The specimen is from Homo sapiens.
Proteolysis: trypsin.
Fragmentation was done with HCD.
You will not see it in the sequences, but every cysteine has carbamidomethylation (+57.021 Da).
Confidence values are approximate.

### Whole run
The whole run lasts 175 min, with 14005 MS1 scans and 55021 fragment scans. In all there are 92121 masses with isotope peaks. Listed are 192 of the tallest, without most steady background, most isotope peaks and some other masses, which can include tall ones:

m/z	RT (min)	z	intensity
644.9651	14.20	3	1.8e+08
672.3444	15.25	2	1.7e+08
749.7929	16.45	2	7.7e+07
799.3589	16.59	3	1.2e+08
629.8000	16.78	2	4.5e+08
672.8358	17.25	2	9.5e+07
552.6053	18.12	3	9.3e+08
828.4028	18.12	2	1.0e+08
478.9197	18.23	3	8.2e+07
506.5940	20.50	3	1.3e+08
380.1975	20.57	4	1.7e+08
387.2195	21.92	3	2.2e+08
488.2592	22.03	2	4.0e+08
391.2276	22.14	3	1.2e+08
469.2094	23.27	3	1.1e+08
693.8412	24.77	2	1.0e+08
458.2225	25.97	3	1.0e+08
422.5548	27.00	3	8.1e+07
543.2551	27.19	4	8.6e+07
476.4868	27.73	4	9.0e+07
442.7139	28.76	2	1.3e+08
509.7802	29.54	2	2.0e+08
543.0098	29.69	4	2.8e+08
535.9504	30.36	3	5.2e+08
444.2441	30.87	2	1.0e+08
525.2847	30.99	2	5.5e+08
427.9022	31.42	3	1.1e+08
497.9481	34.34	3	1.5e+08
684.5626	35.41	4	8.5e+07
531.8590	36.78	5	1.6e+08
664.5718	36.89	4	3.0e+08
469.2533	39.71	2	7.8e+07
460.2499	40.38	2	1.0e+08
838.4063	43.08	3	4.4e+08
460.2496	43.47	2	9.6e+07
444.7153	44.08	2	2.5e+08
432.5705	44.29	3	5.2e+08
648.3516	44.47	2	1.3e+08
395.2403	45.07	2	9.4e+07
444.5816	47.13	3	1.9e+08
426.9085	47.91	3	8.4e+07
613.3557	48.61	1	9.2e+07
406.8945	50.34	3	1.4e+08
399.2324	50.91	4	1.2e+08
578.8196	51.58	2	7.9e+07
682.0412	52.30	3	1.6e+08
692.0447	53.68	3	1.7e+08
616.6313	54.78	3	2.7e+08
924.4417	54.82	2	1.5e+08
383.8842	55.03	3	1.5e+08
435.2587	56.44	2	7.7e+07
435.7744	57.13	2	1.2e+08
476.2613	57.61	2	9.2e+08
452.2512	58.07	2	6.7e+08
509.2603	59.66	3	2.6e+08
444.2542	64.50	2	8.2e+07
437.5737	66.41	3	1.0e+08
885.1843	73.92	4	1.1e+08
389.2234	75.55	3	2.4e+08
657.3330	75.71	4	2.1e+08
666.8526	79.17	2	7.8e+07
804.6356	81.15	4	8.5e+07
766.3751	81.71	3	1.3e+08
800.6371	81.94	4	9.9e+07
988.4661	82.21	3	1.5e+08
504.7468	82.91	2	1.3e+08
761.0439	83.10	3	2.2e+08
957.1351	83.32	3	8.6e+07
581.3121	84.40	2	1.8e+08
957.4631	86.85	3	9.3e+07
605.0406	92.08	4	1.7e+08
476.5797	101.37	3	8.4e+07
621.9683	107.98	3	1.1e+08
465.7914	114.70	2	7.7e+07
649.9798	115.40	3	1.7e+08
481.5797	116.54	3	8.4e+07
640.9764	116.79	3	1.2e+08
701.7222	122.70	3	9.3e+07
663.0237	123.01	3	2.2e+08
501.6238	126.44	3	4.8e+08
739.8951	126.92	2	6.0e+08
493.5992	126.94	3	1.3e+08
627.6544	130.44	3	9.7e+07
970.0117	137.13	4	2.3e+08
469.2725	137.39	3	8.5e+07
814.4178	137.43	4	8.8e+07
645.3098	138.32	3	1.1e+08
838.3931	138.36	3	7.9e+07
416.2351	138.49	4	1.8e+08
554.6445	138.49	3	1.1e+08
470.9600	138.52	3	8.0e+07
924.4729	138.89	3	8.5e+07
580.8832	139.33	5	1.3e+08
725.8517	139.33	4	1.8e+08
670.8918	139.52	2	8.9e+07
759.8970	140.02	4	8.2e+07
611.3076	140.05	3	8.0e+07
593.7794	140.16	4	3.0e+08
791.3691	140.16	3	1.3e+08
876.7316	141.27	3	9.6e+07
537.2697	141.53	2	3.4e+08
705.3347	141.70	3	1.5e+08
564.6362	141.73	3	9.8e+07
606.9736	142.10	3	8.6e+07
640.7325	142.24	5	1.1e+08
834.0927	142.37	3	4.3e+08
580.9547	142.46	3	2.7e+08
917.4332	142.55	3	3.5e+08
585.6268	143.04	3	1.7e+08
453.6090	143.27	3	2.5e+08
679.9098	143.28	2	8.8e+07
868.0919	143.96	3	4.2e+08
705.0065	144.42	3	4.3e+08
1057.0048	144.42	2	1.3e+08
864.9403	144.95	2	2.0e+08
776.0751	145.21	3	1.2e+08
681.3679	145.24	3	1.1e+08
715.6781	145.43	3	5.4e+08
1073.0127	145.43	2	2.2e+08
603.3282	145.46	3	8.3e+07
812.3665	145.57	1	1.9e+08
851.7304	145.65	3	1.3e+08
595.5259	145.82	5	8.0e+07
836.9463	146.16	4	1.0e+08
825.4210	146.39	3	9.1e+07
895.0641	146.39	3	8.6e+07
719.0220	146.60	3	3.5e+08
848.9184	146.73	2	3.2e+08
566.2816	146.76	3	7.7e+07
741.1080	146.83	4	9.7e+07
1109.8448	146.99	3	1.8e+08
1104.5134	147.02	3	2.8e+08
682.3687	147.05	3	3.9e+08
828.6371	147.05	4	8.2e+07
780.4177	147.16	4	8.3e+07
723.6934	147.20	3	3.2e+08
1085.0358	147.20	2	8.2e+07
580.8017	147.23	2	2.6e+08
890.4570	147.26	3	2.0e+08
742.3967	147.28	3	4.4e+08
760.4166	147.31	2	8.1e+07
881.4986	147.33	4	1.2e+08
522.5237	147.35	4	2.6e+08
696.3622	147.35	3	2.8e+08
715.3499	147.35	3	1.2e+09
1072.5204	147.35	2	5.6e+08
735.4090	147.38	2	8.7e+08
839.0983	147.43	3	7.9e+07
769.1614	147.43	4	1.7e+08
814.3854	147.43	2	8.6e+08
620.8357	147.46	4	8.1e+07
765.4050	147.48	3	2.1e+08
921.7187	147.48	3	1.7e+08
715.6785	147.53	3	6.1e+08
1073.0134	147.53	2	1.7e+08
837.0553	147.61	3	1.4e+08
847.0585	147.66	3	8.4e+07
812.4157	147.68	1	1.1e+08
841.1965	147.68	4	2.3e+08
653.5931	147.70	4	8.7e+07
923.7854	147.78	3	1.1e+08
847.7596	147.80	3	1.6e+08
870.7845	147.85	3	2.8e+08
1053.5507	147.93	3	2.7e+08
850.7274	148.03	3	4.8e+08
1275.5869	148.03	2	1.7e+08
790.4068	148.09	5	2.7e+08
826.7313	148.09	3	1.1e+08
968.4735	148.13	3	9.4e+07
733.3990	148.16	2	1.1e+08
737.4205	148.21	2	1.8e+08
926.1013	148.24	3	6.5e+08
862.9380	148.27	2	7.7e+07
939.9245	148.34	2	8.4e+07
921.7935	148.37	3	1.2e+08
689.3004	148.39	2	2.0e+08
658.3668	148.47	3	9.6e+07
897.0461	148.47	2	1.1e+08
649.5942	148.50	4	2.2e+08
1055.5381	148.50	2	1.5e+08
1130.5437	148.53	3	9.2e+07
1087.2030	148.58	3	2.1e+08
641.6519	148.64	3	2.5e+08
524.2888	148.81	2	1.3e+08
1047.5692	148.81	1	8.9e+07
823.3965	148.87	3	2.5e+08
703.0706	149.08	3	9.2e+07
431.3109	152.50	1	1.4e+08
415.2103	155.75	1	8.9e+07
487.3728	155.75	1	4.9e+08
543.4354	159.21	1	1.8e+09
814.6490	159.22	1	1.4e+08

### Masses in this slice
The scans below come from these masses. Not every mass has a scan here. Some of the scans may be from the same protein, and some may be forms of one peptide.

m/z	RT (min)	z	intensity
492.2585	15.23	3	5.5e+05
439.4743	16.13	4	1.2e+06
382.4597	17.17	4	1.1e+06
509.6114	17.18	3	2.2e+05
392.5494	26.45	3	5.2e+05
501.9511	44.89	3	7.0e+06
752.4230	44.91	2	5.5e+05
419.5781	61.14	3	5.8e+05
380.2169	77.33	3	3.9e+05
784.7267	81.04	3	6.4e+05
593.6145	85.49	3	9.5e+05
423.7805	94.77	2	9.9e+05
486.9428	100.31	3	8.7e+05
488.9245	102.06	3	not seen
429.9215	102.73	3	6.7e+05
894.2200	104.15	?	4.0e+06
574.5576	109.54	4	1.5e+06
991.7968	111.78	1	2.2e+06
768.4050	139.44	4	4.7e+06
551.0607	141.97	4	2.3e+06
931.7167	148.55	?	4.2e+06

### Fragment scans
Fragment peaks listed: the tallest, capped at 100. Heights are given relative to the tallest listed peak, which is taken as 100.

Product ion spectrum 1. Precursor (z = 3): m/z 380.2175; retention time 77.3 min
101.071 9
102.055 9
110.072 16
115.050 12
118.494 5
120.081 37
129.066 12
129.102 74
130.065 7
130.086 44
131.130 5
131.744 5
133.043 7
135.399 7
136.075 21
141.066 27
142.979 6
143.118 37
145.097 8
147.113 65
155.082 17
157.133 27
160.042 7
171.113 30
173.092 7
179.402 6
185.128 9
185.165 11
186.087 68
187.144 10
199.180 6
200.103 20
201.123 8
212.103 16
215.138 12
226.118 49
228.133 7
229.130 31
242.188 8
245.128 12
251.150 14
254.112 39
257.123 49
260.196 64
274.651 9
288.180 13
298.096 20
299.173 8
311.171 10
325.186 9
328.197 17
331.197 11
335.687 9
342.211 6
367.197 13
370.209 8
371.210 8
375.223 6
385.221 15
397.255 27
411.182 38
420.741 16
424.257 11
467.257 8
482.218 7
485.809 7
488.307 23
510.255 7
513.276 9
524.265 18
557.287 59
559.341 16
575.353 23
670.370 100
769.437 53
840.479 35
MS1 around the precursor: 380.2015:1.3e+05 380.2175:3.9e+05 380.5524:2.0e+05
Fragment assignments:
* 147.113 = y1 +K
* 260.196 = y2 +I
* 397.255 = y3 +H
* 557.287 = y4 +C
* 670.370 = y5 +L
* 335.687 = y5²⁺
* 769.437 = y6 +V
* 385.221 = y6²⁺
* 840.479 = y7 +A
* 420.741 = y7²⁺
* 513.276 = y10²⁺ +GGA
* 171.113 = b2 +LG
* 228.133 = b3 +G
* 299.173 = b4 +A
* 370.209 = b5 +A
* 129.102 = y1-H2O
* 130.086 = y1-NH3
* 242.188 = y2-H2O
* 143.118 = a2
* 342.211 = a5
* 186.087 = int(GGA)
* 200.103 = int(GAA)
* 257.123 = int(GGAA)
* 411.182 = int(LCH)
* 524.265 = int(LCHI)
* 110.072 = H immonium
* 133.043 = C(cam) immonium
Potential peptides:
* LGGAAVLCHIK (prob. 0.99)

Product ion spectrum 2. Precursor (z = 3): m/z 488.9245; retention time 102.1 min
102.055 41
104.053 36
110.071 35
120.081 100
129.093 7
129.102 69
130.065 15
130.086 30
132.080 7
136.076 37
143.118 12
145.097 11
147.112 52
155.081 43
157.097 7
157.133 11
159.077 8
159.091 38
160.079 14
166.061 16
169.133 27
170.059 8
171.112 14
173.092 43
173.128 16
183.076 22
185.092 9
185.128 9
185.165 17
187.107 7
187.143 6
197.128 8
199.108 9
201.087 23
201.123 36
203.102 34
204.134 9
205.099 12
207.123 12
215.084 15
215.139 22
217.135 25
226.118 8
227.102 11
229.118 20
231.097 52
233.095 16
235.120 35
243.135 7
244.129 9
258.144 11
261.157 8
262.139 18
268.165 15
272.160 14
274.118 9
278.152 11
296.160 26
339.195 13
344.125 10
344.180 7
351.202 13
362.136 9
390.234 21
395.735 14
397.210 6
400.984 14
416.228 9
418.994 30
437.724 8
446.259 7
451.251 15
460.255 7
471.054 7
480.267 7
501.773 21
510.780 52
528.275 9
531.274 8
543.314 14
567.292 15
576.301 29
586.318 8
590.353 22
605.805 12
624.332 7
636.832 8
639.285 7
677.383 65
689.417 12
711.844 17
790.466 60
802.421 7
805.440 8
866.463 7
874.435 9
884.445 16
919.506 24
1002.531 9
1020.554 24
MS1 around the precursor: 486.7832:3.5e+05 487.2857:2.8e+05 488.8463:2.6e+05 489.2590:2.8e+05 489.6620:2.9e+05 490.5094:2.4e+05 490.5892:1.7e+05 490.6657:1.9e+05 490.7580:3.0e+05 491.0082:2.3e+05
Fragment assignments:
* 147.112 = y1 +K
* 262.139 = y2 +D
* 390.234 = y3 +K
* 590.353 = y5 +TV
* 677.383 = y6 +S
* 339.195 = y6²⁺
* 790.466 = y7 +L
* 395.735 = y7²⁺
* 919.506 = y8 +E
* 460.255 = y8²⁺
* 1020.554 = y9 +T
* 510.780 = y9²⁺
* 576.301 = y10²⁺ +M
* 201.087 = b2 +EA
* 129.102 = y1-H2O
* 130.086 = y1-NH3
* 244.129 = y2-H2O
* 187.107 = y3-NH3²⁺
* 451.251 = y8-H2O²⁺
* 501.773 = y9-H2O²⁺
* 567.292 = y10-H2O²⁺
* 624.332 = y11-NH3²⁺
* 183.076 = b2-H2O
* 296.160 = b3-H2O
* 102.055 = a1
* 173.092 = a2
* 344.125 = int(MTE-H2O)
* 344.180 = int(TEL)
* 362.136 = int(MTE)
* 104.053 = M immonium
Potential peptides:
* EALMTELSTVKDK (prob. 0.99)

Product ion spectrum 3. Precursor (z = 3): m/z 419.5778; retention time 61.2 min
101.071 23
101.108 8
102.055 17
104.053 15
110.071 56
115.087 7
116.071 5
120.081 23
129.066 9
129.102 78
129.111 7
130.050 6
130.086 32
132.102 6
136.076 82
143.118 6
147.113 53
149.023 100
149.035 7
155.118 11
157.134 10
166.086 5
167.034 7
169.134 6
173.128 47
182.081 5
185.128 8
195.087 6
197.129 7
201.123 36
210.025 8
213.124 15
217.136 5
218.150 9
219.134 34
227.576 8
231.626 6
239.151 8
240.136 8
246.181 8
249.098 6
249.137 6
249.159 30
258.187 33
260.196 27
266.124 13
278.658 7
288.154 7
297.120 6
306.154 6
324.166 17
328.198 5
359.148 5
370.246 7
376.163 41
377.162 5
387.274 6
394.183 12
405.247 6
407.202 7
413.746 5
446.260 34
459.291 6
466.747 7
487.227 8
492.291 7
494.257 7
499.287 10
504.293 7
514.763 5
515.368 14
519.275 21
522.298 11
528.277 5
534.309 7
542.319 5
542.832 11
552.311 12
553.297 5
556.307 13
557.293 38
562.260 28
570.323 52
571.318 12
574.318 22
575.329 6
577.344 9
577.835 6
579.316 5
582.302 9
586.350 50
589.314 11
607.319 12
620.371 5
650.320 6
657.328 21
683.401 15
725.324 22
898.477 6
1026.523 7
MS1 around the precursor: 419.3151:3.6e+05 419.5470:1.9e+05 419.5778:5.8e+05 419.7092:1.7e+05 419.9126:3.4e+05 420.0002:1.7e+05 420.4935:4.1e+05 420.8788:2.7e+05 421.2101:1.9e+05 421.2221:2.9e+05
Fragment assignments:
* 147.113 = y1 +K
* 260.196 = y2 +L
* 446.260 = y4 +GE
* 574.318 = y5 +Q
* 370.246 = b3 +KQI
* 499.287 = b4 +E
* 570.323 = b5 +A
* 683.401 = b6 +L
* 129.102 = y1-H2O
* 130.086 = y1-NH3
* 556.307 = y5-H2O
* 557.293 = y5-NH3
* 278.658 = y5-H2O²⁺
* 239.151 = b2-H2O
* 240.136 = b2-NH3
* 120.081 = b2-H2O²⁺
* 552.311 = b5-H2O
* 553.297 = b5-NH3
* 101.108 = a1
* 101.071 = Q immonium
* 102.055 = E immonium
Potential peptides:
* KQIEALQGELK (prob. 0.99)

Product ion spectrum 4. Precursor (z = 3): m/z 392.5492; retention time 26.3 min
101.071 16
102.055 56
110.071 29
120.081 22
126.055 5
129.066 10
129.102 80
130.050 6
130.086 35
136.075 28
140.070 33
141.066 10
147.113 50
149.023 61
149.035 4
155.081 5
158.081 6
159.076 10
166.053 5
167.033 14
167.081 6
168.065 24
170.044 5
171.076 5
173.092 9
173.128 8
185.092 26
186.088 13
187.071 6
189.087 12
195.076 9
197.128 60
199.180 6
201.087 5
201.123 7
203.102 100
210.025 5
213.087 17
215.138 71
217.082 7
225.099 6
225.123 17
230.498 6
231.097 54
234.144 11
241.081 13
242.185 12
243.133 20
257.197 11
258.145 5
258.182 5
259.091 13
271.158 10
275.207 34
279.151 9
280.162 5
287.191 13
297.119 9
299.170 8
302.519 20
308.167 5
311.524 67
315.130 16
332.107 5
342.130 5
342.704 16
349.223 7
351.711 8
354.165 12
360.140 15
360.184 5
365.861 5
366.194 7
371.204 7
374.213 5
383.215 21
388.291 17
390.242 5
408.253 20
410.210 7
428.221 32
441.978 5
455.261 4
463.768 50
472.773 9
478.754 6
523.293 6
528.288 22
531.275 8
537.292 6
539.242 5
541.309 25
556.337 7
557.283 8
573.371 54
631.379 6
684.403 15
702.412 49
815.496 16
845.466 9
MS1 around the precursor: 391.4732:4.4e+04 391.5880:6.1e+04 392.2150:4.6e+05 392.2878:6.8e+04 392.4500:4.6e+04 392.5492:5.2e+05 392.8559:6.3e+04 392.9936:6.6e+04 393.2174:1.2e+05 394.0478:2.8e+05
Fragment assignments:
* 147.113 = y1 +K
* 275.207 = y2 +K
* 388.291 = y3 +I
* 573.371 = y5 +GQ
* 287.191 = y5²⁺
* 702.412 = y6 +E
* 351.711 = y6²⁺
* 815.496 = y7 +L
* 408.253 = y7²⁺
* 472.773 = y8²⁺ +E
* 537.292 = y9²⁺ +E
* 231.097 = b2 +TE
* 360.140 = b3 +E
* 129.102 = y1-H2O
* 130.086 = y1-NH3
* 257.197 = y2-H2O
* 258.182 = y2-NH3
* 684.403 = y6-H2O
* 342.704 = y6-H2O²⁺
* 463.768 = y8-H2O²⁺
* 528.288 = y9-H2O²⁺
* 213.087 = b2-H2O
* 342.130 = b3-H2O
* 203.102 = a2
* 297.119 = int(EGQ-H2O)
* 299.170 = int(GQI)
* 315.130 = int(EGQ)
* 101.071 = Q immonium
* 102.055 = E immonium
Potential peptides:
* TEELEGQIKK picked at isotope +1 (prob. 0.99)

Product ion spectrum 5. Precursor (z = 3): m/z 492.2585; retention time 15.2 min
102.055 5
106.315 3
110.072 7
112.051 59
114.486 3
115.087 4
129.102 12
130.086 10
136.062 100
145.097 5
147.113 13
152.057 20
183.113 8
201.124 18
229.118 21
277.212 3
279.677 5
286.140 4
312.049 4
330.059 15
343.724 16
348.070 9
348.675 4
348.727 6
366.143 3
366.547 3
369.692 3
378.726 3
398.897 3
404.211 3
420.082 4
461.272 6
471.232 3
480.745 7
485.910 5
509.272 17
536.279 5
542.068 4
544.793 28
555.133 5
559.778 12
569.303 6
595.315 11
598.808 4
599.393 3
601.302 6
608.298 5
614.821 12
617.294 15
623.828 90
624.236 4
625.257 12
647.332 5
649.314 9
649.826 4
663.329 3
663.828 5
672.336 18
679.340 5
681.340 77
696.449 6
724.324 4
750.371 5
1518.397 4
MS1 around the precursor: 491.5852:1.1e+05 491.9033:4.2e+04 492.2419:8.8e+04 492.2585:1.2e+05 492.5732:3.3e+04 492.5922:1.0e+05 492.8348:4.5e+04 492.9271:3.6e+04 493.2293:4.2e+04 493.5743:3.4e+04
Fragment assignments:
* 147.113 = y1 +K
* 343.724 = y6²⁺
* 509.272 = y9²⁺ +SED
* 544.793 = y10²⁺ +A
* 595.315 = y11²⁺ +T
* 623.828 = y12²⁺ +G
* 681.340 = y13²⁺ +D
* 229.118 = b2 +LD
* 286.140 = b3 +G
* 129.102 = y1-H2O
* 130.086 = y1-NH3
* 536.279 = y10-NH3²⁺
* 614.821 = y12-H2O²⁺
* 672.336 = y13-H2O²⁺
* 201.124 = a2
* 102.055 = E immonium
Potential peptides:
* LDGTASEDGRVRAK (prob. 0.99)

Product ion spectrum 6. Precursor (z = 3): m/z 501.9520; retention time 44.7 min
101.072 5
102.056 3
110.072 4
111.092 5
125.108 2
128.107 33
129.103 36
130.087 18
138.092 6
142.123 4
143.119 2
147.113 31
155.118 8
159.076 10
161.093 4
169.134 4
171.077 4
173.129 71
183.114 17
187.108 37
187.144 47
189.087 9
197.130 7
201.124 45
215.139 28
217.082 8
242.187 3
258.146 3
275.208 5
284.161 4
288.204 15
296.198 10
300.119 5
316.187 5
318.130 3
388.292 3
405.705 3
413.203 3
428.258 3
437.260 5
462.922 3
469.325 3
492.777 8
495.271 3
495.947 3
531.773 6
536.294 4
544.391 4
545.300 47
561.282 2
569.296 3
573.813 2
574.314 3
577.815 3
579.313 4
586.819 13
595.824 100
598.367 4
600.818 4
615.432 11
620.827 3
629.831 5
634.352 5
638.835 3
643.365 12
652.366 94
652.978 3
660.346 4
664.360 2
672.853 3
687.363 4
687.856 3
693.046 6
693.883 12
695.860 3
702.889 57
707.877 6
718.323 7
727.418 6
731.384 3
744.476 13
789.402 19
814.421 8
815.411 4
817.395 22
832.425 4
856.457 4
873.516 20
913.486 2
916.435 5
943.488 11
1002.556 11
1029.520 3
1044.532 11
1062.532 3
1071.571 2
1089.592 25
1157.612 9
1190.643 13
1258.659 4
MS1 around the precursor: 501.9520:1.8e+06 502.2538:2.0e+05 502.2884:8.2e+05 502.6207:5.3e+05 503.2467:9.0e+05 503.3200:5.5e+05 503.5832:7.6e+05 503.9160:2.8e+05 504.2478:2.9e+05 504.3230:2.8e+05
Fragment assignments:
* 147.113 = y1 +K
* 275.208 = y2 +K
* 388.292 = y3 +L
* 544.391 = y4 +R
* 615.432 = y5 +A
* 744.476 = y6 +E
* 873.516 = y7 +E
* 437.260 = y7²⁺
* 1002.556 = y8 +E
* 1089.592 = y9 +S
* 545.300 = y9²⁺
* 1190.643 = y10 +T
* 595.824 = y10²⁺
* 652.366 = y11²⁺ +L
* 702.889 = y12²⁺ +T
* 201.124 = b2 +VT
* 129.103 = y1-H2O
* 130.087 = y1-NH3
* 428.258 = y7-H2O²⁺
* 492.777 = y8-H2O²⁺
* 536.294 = y9-H2O²⁺
* 586.819 = y10-H2O²⁺
* 643.365 = y11-H2O²⁺
* 693.883 = y12-H2O²⁺
* 183.114 = b2-H2O
* 296.198 = b3-H2O
* 173.129 = a2
* 495.947 = parent-H2O³⁺
* 161.093 = int(TS-CO)
* 171.077 = int(TS-H2O)
* 187.144 = int(TL-CO)
* 189.087 = int(TS)
* 197.130 = int(TL-H2O)
* 215.139 = int(TL)
* 217.082 = int(SE)
* 242.187 = int(LK)
* 300.119 = int(TSE-H2O)
* 316.187 = int(TLT)
* 318.130 = int(TSE)
* 469.325 = int(ARLK)
* 102.056 = E immonium
Potential peptides:
* VTLTSEEEARLKK (prob. 0.99)

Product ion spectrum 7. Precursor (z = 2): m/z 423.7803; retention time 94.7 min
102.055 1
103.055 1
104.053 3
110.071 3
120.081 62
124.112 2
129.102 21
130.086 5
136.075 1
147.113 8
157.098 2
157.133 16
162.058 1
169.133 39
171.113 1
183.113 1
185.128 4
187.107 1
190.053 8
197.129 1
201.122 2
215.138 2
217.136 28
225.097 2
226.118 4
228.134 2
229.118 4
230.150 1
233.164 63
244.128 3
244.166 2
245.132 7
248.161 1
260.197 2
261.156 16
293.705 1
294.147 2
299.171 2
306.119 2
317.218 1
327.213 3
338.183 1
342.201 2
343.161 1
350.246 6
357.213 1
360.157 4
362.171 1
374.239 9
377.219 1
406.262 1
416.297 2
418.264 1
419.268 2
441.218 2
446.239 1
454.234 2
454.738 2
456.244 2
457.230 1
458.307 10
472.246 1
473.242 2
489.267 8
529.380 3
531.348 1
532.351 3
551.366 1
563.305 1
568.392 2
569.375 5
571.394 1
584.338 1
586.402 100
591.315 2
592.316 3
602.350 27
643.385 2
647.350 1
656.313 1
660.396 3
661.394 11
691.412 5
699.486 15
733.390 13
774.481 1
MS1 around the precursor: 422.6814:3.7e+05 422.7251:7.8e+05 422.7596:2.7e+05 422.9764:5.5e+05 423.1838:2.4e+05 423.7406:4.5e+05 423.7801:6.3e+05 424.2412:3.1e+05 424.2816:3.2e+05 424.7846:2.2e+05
Fragment assignments:
* 147.113 = y1 +K
* 260.197 = y2 +L
* 416.297 = y3 +R
* 529.380 = y4 +L
* 586.402 = y5 +G
* 293.705 = y5²⁺
* 699.486 = y6 +I
* 350.246 = y6²⁺
* 261.156 = b2 +FI
* 129.102 = y1-H2O
* 130.086 = y1-NH3
* 569.375 = y5-NH3
* 233.164 = a2
* 171.113 = int(IG)
* 327.213 = int(GLR)
* 120.081 = F immonium
Potential peptides:
* FIGLRLK (prob. 0.99)
Likely also present: ALELTGLK, charge 2, m/z 422.76; its peaks: b2 185.128, y3 317.218, y4 418.264, y5 531.348, y6 660.396

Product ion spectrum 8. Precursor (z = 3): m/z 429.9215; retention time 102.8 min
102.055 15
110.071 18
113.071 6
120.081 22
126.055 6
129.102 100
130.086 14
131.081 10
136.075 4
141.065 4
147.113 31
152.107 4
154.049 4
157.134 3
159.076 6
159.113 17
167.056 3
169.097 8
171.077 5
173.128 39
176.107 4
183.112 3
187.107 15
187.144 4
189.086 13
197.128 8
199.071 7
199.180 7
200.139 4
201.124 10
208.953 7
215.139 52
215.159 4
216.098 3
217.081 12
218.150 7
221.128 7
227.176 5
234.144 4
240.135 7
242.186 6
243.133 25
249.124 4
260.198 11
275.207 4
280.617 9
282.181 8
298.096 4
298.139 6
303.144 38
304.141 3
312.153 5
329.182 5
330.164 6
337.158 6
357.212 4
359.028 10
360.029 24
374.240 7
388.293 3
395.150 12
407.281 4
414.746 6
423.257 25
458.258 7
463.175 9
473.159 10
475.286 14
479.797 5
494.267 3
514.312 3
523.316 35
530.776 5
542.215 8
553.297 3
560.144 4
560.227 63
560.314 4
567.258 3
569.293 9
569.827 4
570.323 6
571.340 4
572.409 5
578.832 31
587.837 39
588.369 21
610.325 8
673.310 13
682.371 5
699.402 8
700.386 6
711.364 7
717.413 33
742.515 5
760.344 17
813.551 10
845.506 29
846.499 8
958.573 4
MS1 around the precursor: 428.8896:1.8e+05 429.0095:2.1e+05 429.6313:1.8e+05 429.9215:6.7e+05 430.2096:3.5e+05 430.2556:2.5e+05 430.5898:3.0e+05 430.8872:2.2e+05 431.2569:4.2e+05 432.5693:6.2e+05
Fragment assignments:
* 147.113 = y1 +K
* 260.198 = y2 +L
* 374.240 = y3 +N
* 475.286 = y4 +T
* 588.369 = y5 +I
* 717.413 = y6 +E
* 845.506 = y7 +K
* 423.257 = y7²⁺
* 479.797 = y8²⁺ +I
* 523.316 = y9²⁺ +S
* 587.837 = y10²⁺ +E
* 243.133 = b2 +LE
* 330.164 = b3 +S
* 571.340 = b5 +IK
* 700.386 = b6 +E
* 129.102 = y1-H2O
* 130.086 = y1-NH3
* 242.186 = y2-H2O
* 357.212 = y3-NH3
* 458.258 = y4-NH3
* 699.402 = y6-H2O
* 414.746 = y7-NH3²⁺
* 514.312 = y9-H2O²⁺
* 578.832 = y10-H2O²⁺
* 312.153 = b3-H2O
* 682.371 = b6-H2O
* 215.139 = a2
* 329.182 = int(ITN)
* 102.055 = E immonium
Potential peptides:
* LESIKEITNLK (prob. 0.99)
Likely also present: GTDTVAGLALIKK, charge 3, m/z 429.59; its peaks: b2 159.076, y2 275.207, y3 388.293, y5 572.409, y7 742.515, y8 813.551

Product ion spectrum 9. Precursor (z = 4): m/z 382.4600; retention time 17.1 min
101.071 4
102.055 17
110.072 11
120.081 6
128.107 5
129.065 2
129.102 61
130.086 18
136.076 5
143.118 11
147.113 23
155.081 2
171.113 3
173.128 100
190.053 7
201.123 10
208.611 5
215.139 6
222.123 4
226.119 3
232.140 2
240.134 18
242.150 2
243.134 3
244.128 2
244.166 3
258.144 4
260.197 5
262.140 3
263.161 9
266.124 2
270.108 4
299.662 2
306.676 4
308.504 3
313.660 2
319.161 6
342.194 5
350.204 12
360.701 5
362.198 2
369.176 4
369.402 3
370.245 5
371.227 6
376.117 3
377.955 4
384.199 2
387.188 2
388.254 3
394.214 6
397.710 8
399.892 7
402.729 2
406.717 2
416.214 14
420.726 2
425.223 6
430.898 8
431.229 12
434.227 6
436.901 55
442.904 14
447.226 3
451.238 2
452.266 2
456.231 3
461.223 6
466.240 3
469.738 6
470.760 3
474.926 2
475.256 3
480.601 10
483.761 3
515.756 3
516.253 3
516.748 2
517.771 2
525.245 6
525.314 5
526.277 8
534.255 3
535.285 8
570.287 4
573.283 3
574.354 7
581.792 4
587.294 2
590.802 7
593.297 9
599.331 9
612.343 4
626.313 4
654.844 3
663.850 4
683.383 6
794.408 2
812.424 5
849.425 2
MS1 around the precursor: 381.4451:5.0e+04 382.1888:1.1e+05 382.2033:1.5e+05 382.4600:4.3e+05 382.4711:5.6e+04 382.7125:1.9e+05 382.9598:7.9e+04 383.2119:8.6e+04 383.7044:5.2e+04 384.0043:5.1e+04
Fragment assignments:
* 147.113 = y1 +K
* 260.197 = y2 +L
* 388.254 = y3 +Q
* 525.314 = y4 +H
* 263.161 = y4²⁺
* 612.343 = y5 +S
* 306.676 = y5²⁺
* 683.383 = y6 +A
* 342.194 = y6²⁺
* 812.424 = y7 +E
* 406.717 = y7²⁺
* 470.760 = y8²⁺ +K
* 535.285 = y9²⁺ +E
* 599.331 = y10²⁺ +K
* 399.892 = y10³⁺
* 663.850 = y11²⁺ +E
* 442.904 = y11³⁺
* 480.601 = y12³⁺ +L
* 360.701 = y12⁴⁺
* 201.123 = b2 +SL
* 570.287 = b10²⁺
* 129.102 = y1-H2O
* 130.086 = y1-NH3
* 370.245 = y3-H2O
* 371.227 = y3-NH3
* 794.408 = y7-H2O
* 397.710 = y7-H2O²⁺
* 526.277 = y9-H2O²⁺
* 654.844 = y11-H2O²⁺
* 173.128 = a2
* 377.955 = parent-H2O⁴⁺
* 215.139 = int(LE-CO)
* 240.134 = int(EK-H2O)
* 242.150 = int(QL)
* 243.134 = int(LE)
* 258.144 = int(EK)
* 266.124 = int(HQ)
* 369.176 = int(EKE-H2O)
* 387.188 = int(EKE)
* 416.214 = int(KEAS)
* 466.240 = int(SHQL)
* 101.071 = Q immonium
* 102.055 = E immonium
* 110.072 = H immonium
Potential peptides:
* SLEKEKEASHQLK (prob. 0.99)

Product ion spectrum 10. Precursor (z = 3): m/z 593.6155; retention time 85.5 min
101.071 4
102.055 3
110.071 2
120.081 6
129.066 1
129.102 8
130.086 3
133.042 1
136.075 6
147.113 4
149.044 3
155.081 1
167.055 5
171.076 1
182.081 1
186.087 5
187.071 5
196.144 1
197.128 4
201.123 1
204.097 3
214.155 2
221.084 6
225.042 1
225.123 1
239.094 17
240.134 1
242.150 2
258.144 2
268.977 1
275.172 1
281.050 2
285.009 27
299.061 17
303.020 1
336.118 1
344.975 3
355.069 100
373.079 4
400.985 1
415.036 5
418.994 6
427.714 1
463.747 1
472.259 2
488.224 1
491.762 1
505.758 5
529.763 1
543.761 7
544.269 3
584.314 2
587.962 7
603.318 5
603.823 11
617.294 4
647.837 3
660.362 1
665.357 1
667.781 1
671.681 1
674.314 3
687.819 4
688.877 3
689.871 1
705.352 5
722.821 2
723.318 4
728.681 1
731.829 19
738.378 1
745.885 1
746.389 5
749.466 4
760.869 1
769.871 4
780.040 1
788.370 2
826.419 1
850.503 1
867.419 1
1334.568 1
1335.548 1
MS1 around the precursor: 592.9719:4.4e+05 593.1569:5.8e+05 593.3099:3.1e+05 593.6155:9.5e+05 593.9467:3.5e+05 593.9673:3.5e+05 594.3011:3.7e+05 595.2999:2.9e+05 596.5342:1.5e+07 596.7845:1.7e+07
Fragment assignments:
* 204.097 = y2 +QG
* 463.747 = b8²⁺
* 543.761 = b9²⁺ +C
* 617.294 = b10²⁺ +F
* 674.314 = b11²⁺ +N
* 731.829 = b12²⁺ +D
* 788.370 = b13²⁺ +L
* 186.087 = y2-H2O
* 187.071 = y2-NH3
* 722.821 = b12-H2O²⁺
* 723.318 = b12-NH3²⁺
* 101.071 = Q immonium
* 120.081 = F immonium
* 133.042 = C(cam) immonium
Potential peptides:
* KPVRVCDACFNDLQG (prob. 0.90)

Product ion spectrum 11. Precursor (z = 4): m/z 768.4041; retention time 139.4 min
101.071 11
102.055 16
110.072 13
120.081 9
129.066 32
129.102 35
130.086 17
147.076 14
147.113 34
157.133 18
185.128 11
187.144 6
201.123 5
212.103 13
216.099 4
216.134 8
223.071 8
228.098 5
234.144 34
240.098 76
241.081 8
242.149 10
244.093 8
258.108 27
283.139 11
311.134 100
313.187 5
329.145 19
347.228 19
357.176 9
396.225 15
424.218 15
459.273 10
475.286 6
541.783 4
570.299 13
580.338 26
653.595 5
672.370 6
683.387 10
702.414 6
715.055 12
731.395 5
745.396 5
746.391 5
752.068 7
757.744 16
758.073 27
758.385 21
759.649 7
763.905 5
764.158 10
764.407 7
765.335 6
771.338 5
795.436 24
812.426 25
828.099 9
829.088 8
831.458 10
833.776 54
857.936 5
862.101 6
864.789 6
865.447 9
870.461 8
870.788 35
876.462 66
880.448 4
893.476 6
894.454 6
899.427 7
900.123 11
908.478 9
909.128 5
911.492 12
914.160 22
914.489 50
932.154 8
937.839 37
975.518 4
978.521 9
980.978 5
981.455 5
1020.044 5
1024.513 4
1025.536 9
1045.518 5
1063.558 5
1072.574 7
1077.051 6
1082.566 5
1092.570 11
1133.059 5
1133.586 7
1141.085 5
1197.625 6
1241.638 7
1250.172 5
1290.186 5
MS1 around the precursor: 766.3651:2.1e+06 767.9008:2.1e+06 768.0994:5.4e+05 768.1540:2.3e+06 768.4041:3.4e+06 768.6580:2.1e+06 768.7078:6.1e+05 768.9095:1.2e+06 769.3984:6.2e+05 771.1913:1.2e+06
Fragment assignments:
* 147.113 = y1 +K
* 234.144 = y2 +S
* 347.228 = y3 +L
* 459.273 = y8²⁺
* 580.338 = y10²⁺ +LE
* 745.396 = y13²⁺ +NTD
* 672.370 = y17³⁺
* 715.055 = y18³⁺ +Q
* 757.744 = y19³⁺ +Q
* 795.436 = y20³⁺ +L
* 1250.172 = y21²⁺ +D
* 833.776 = y21³⁺
* 876.462 = y22³⁺ +Q
* 914.160 = y23³⁺ +L
* 937.839 = y24³⁺ +A
* 258.108 = b2 +EQ
* 329.145 = b3 +A
* 1133.059 = b19²⁺
* 129.102 = y1-H2O
* 130.086 = y1-NH3
* 216.134 = y2-H2O
* 1063.558 = y18-NH3²⁺
* 1241.638 = y21-NH3²⁺
* 240.098 = b2-H2O
* 241.081 = b2-NH3
* 311.134 = b3-H2O
* 424.218 = b4-H2O
* 102.055 = a1
* 157.133 = int(AL-CO)
* 185.128 = int(AL)
* 201.123 = int(LS)
* 216.099 = int(NT)
* 242.149 = int(LQ)
* 244.093 = int(QD)
* 313.187 = int(QAL)
* 357.176 = int(LQD)
* 101.071 = Q immonium
* 758.073 = y19³⁺ 13C
* 914.489 = y23³⁺ 13C
Potential peptides:
* EQALQDLQQQRQLNTDLELRATELSK picked at isotope +2 (prob. 0.90)

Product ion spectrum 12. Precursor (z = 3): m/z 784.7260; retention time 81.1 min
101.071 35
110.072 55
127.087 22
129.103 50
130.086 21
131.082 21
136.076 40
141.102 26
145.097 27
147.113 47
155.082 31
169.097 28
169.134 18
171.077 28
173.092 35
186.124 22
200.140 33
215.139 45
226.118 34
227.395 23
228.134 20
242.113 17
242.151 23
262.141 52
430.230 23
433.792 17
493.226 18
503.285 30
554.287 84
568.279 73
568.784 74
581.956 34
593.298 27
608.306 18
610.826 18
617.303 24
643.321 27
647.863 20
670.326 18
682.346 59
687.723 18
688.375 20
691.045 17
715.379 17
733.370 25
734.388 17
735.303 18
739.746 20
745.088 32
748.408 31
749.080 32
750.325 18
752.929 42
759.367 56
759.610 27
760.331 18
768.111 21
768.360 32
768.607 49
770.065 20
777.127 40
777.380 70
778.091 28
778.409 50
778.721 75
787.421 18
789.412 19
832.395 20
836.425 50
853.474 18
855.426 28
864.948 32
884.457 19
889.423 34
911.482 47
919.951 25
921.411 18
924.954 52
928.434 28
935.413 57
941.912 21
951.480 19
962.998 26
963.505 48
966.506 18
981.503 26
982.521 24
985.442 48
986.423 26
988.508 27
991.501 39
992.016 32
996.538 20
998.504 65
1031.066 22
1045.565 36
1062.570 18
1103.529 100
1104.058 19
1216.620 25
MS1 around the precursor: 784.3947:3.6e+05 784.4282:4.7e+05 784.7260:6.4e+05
Fragment assignments:
* 147.113 = y1 +K
* 262.141 = y2 +D
* 503.285 = y4 +LQ
* 688.375 = y6 +NA
* 988.508 = y9 +TAQ
* 1103.529 = y10 +D
* 1216.620 = y11 +L
* 173.092 = b2 +TA
* 643.321 = b6
* 884.457 = b8 +LQ
* 998.504 = b9 +N
* 568.279 = b10²⁺ +H
* 682.346 = b12²⁺ +LD
* 832.395 = b15²⁺ +TAQ
* 889.423 = b16²⁺ +N
* 924.954 = b17²⁺ +A
* 981.503 = b18²⁺ +L
* 129.103 = y1-H2O
* 130.086 = y1-NH3
* 155.082 = b2-H2O
* 759.367 = b14-H2O²⁺
* 145.097 = a2
* 778.721 = parent-NH3³⁺
* 101.071 = Q immonium
* 110.072 = H immonium
* 568.784 = b10²⁺ 13C
Potential peptides:
* TAQRADLQNHLDTAQNALQDK picked at isotope +1 (prob. 0.99)

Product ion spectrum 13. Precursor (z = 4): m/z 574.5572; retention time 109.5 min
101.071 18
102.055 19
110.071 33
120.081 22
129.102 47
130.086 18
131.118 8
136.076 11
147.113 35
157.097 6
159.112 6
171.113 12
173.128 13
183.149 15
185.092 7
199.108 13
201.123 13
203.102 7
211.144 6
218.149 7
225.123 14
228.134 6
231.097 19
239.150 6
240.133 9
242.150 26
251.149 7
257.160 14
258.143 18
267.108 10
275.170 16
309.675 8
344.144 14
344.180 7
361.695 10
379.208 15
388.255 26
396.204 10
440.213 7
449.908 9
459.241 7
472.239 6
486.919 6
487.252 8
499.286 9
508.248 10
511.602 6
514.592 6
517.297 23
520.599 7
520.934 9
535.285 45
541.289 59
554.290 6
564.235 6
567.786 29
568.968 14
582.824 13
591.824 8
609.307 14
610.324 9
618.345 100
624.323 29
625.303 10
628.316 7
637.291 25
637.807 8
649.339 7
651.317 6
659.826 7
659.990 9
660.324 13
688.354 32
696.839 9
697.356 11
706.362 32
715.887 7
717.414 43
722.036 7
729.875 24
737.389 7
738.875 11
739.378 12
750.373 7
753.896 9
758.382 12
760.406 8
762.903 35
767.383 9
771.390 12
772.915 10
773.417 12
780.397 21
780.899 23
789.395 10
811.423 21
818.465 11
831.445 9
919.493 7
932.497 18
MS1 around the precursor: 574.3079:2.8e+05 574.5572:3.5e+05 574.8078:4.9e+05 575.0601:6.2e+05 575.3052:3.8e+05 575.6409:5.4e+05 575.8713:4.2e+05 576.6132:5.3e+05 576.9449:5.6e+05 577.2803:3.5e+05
Fragment assignments:
* 147.113 = y1 +K
* 275.170 = y2 +Q
* 388.255 = y3 +L
* 517.297 = y4 +E
* 618.345 = y5 +T
* 309.675 = y5²⁺
* 717.414 = y6 +V
* 818.465 = y7 +T
* 919.493 = y8 +T
* 715.887 = y12²⁺
* 772.915 = y13²⁺ +N
* 242.150 = b2 +IQ
* 379.208 = b3 +H
* 508.248 = b4 +E
* 637.291 = b5 +E
* 750.373 = b6 +L
* 567.786 = b9²⁺ +NNR
* 624.323 = b10²⁺ +I
* 688.354 = b11²⁺ +Q
* 459.241 = b11³⁺
* 738.875 = b12²⁺ +T
* 789.395 = b13²⁺ +T
* 129.102 = y1-H2O
* 130.086 = y1-NH3
* 257.160 = y2-H2O
* 258.143 = y2-NH3
* 499.286 = y4-H2O
* 225.123 = b2-NH3
* 729.875 = b12-H2O²⁺
* 780.397 = b13-H2O²⁺
* 780.899 = b13-NH3²⁺
* 173.128 = int(TV-CO)
* 185.092 = int(TT-H2O)
* 201.123 = int(TV)
* 203.102 = int(TT)
* 228.134 = int(LN)
* 231.097 = int(TE)
* 267.108 = int(HE)
* 344.180 = int(TEL)
* 472.239 = int(TELQ)
* 101.071 = Q immonium
* 102.055 = E immonium
* 110.071 = H immonium
* 739.378 = b12²⁺ 13C
* 773.417 = y13²⁺ 13C
Potential peptides:
* IQHEELNNRIQTTVTELQK picked at isotope +1 (prob. 0.99)

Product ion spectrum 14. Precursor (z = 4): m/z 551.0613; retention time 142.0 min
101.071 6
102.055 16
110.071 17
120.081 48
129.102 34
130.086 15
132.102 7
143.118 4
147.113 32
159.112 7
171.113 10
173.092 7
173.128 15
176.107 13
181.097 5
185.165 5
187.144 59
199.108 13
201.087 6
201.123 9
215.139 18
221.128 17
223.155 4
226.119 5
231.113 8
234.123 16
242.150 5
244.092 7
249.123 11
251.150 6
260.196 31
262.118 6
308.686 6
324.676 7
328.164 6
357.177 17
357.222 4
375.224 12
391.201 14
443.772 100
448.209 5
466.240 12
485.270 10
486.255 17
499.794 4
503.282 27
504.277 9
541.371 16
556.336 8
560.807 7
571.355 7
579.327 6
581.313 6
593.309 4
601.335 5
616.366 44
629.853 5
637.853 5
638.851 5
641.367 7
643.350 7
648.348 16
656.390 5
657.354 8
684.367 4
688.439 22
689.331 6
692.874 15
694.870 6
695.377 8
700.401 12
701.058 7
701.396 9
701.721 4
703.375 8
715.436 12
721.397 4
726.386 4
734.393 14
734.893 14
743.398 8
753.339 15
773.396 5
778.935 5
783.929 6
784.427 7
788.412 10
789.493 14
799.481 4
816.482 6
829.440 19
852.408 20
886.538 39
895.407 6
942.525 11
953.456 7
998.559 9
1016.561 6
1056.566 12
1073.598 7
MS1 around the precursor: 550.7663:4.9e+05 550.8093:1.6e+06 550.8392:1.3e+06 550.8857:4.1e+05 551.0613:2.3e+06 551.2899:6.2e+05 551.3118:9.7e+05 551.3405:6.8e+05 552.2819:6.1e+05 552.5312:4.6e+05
Fragment assignments:
* 147.113 = y1 +K
* 260.196 = y2 +L
* 375.224 = y3 +D
* 503.282 = y4 +Q
* 616.366 = y5 +I
* 308.686 = y5²⁺
* 715.436 = y6 +V
* 816.482 = y7 +T
* 1016.561 = y9 +EA
* 629.853 = y11²⁺ +NK
* 701.058 = y18³⁺
* 201.123 = b2 +VT
* 357.222 = b3 +R
* 571.355 = b5 +LT
* 700.401 = b6 +E
* 829.440 = b7 +E
* 942.525 = b8 +L
* 1056.566 = b9 +N
* 657.354 = b11²⁺ +KE
* 692.874 = b12²⁺ +A
* 743.398 = b13²⁺ +T
* 129.102 = y1-H2O
* 130.086 = y1-NH3
* 485.270 = y4-H2O
* 486.255 = y4-NH3
* 998.559 = y9-H2O
* 648.348 = b11-H2O²⁺
* 684.367 = b12-NH3²⁺
* 734.393 = b13-H2O²⁺
* 783.929 = b14-H2O²⁺
* 173.128 = a2
* 357.177 = int(ELN)
* 101.071 = Q immonium
* 102.055 = E immonium
* 701.396 = y18³⁺ 13C
* 734.893 = b13-H2O²⁺ 13C
* 784.427 = b14-H2O²⁺ 13C
Potential peptides:
* VTRLTEELNKEATVIQDLK picked at isotope +1 (prob. 0.99)

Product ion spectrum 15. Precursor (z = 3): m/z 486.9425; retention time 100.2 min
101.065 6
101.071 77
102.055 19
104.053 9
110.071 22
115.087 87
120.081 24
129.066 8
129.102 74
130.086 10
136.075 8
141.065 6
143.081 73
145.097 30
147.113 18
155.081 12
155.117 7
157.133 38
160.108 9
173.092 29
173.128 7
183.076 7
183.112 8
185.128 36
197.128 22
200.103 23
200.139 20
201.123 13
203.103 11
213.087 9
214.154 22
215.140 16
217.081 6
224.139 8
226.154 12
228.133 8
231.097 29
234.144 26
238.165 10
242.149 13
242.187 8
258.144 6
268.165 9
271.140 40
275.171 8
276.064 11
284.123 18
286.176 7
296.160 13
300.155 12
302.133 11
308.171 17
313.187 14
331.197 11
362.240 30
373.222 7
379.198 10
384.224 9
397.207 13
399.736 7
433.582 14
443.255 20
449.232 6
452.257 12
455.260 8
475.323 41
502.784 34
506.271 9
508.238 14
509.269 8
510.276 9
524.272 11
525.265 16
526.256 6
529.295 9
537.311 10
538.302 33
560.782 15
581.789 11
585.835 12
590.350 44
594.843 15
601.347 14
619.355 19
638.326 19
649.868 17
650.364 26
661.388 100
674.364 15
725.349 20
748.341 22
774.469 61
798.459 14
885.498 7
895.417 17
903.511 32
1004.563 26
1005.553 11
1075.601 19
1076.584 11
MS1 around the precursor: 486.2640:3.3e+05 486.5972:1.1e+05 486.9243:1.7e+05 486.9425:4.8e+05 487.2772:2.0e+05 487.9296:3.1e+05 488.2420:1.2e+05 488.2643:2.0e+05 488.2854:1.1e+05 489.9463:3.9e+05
Fragment assignments:
* 147.113 = y1 +K
* 234.144 = y2 +S
* 362.240 = y3 +K
* 475.323 = y4 +I
* 238.165 = y4²⁺
* 590.350 = y5 +D
* 661.388 = y6 +A
* 331.197 = y6²⁺
* 774.469 = y7 +I
* 903.511 = y8 +E
* 452.257 = y8²⁺
* 1004.563 = y9 +T
* 502.784 = y9²⁺
* 1075.601 = y10 +A
* 538.302 = y10²⁺
* 594.843 = y11²⁺ +L
* 143.081 = b2 +AA
* 271.140 = b3 +Q
* 384.224 = b4 +L
* 455.260 = b5 +A
* 129.102 = y1-H2O
* 130.086 = y1-NH3
* 885.498 = y8-H2O
* 443.255 = y8-H2O²⁺
* 529.295 = y10-H2O²⁺
* 585.835 = y11-H2O²⁺
* 649.868 = y12-H2O²⁺
* 650.364 = y12-NH3²⁺
* 115.087 = a2
* 145.097 = int(AT-CO)
* 155.081 = int(AT-H2O)
* 157.133 = int(LA-CO)
* 173.092 = int(AT)
* 185.128 = int(LA)
* 200.103 = int(AQ)
* 203.103 = int(TE-CO)
* 213.087 = int(TE-H2O)
* 214.154 = int(QL-CO)
* 231.097 = int(TE)
* 242.149 = int(QL)
* 242.187 = int(IK)
* 268.165 = int(LAT-H2O)
* 284.123 = int(ATE-H2O)
* 286.176 = int(LAT)
* 300.155 = int(IAD)
* 302.133 = int(ATE)
* 313.187 = int(AQL)
* 101.071 = Q immonium
* 102.055 = E immonium
Potential peptides:
* AAQLATEIADIKSK (prob. 0.99)
Likely also present: GIHPTIISESFQK, charge 3, m/z 486.26; its peaks: y2 275.171, b3 308.171, b5 506.271, y4 509.269, b6 619.355, y6 725.349

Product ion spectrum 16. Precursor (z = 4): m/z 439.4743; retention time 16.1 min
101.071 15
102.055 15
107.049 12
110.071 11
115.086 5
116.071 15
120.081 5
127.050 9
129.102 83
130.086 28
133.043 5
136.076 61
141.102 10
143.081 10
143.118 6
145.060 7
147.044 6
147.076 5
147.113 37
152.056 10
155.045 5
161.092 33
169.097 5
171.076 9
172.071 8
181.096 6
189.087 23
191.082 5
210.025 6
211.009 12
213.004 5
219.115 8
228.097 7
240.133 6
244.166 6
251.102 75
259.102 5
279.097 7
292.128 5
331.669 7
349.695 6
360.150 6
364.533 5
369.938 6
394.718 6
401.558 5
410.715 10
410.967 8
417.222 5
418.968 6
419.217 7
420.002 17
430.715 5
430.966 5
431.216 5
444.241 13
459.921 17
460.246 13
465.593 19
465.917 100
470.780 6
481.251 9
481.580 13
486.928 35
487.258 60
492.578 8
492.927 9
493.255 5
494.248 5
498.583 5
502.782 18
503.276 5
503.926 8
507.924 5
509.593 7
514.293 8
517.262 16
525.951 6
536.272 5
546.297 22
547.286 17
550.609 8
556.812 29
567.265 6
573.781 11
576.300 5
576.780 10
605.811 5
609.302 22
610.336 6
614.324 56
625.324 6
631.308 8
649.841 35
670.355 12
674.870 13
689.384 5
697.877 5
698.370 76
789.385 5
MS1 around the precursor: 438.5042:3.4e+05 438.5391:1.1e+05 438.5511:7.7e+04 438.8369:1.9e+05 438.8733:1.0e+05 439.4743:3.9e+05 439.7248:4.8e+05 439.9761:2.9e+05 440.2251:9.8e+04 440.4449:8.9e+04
Fragment assignments:
* 147.113 = y1 +K
* 244.166 = y2 +P
* 670.355 = y8
* 556.812 = y12²⁺
* 614.324 = y13²⁺ +N(deam)
* 649.841 = y14²⁺ +A
* 698.370 = y15²⁺ +P
* 465.917 = y15³⁺
* 503.926 = y16³⁺ +N
* 189.087 = b2 +TS
* 360.150 = b4 +GN
* 129.102 = y1-H2O
* 130.086 = y1-NH3
* 605.811 = y13-NH3²⁺
* 171.076 = b2-H2O
* 228.097 = b3-H2O
* 161.092 = a2
* 259.102 = int(SGN)
Potential peptides:
* TSGNPAN(deam)SARKPGSAGGPK (prob. 0.98)

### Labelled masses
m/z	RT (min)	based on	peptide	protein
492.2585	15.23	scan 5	LDGTASEDGRVRAK	CLASP2
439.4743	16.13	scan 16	TSGNPAN(deam)SARKPGSAGGPK	CLASP2
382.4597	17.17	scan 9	SLEKEKEASHQLK	EEA1
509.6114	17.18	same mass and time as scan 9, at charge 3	SLEKEKEASHQLK	EEA1
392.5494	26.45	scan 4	TEELEGQIKK picked at isotope +1	EEA1
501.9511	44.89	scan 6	VTLTSEEEARLKK	LDHA
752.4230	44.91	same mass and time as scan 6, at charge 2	VTLTSEEEARLKK	LDHA
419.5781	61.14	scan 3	KQIEALQGELK	EEA1
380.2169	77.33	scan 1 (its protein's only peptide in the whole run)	LGGAAVLCHIK	PHLPP1 (rests on one peptide)
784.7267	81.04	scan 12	TAQRADLQNHLDTAQNALQDK picked at isotope +1	EEA1
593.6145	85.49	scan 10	KPVRVCDACFNDLQG	EEA1
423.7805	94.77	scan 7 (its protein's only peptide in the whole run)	FIGLRLK	SV2A (rests on one peptide)
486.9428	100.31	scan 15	AAQLATEIADIKSK	EEA1
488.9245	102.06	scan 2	EALMTELSTVKDK	EEA1
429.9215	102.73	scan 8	LESIKEITNLK	EEA1
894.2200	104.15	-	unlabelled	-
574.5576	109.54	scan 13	IQHEELNNRIQTTVTELQK picked at isotope +1	EEA1
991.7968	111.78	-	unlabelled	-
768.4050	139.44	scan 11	EQALQDLQQQRQLNTDLELRATELSK picked at isotope +2	EEA1
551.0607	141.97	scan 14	VTRLTEELNKEATVIQDLK picked at isotope +1	EEA1
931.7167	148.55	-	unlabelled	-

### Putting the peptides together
- Scans 2, 3, 4, 8, 9, 10, 11, 12, 13, 14 and 15: 11 peptides of Early endosome antigen 1 (EEA1, Q15075). These scans cover residues 165-178, 193-211, 659-679, 725-734, 747-772, 825-843, 849-861, 918-930, 973-983, 1152-1162 and 1397-1411 of its 1411 residues.
- Scans 5 and 16: 2 peptides of CLIP-associating protein 2 (CLASP2, O75122). These scans cover residues 34-52 and 415-428 of its 1294 residues.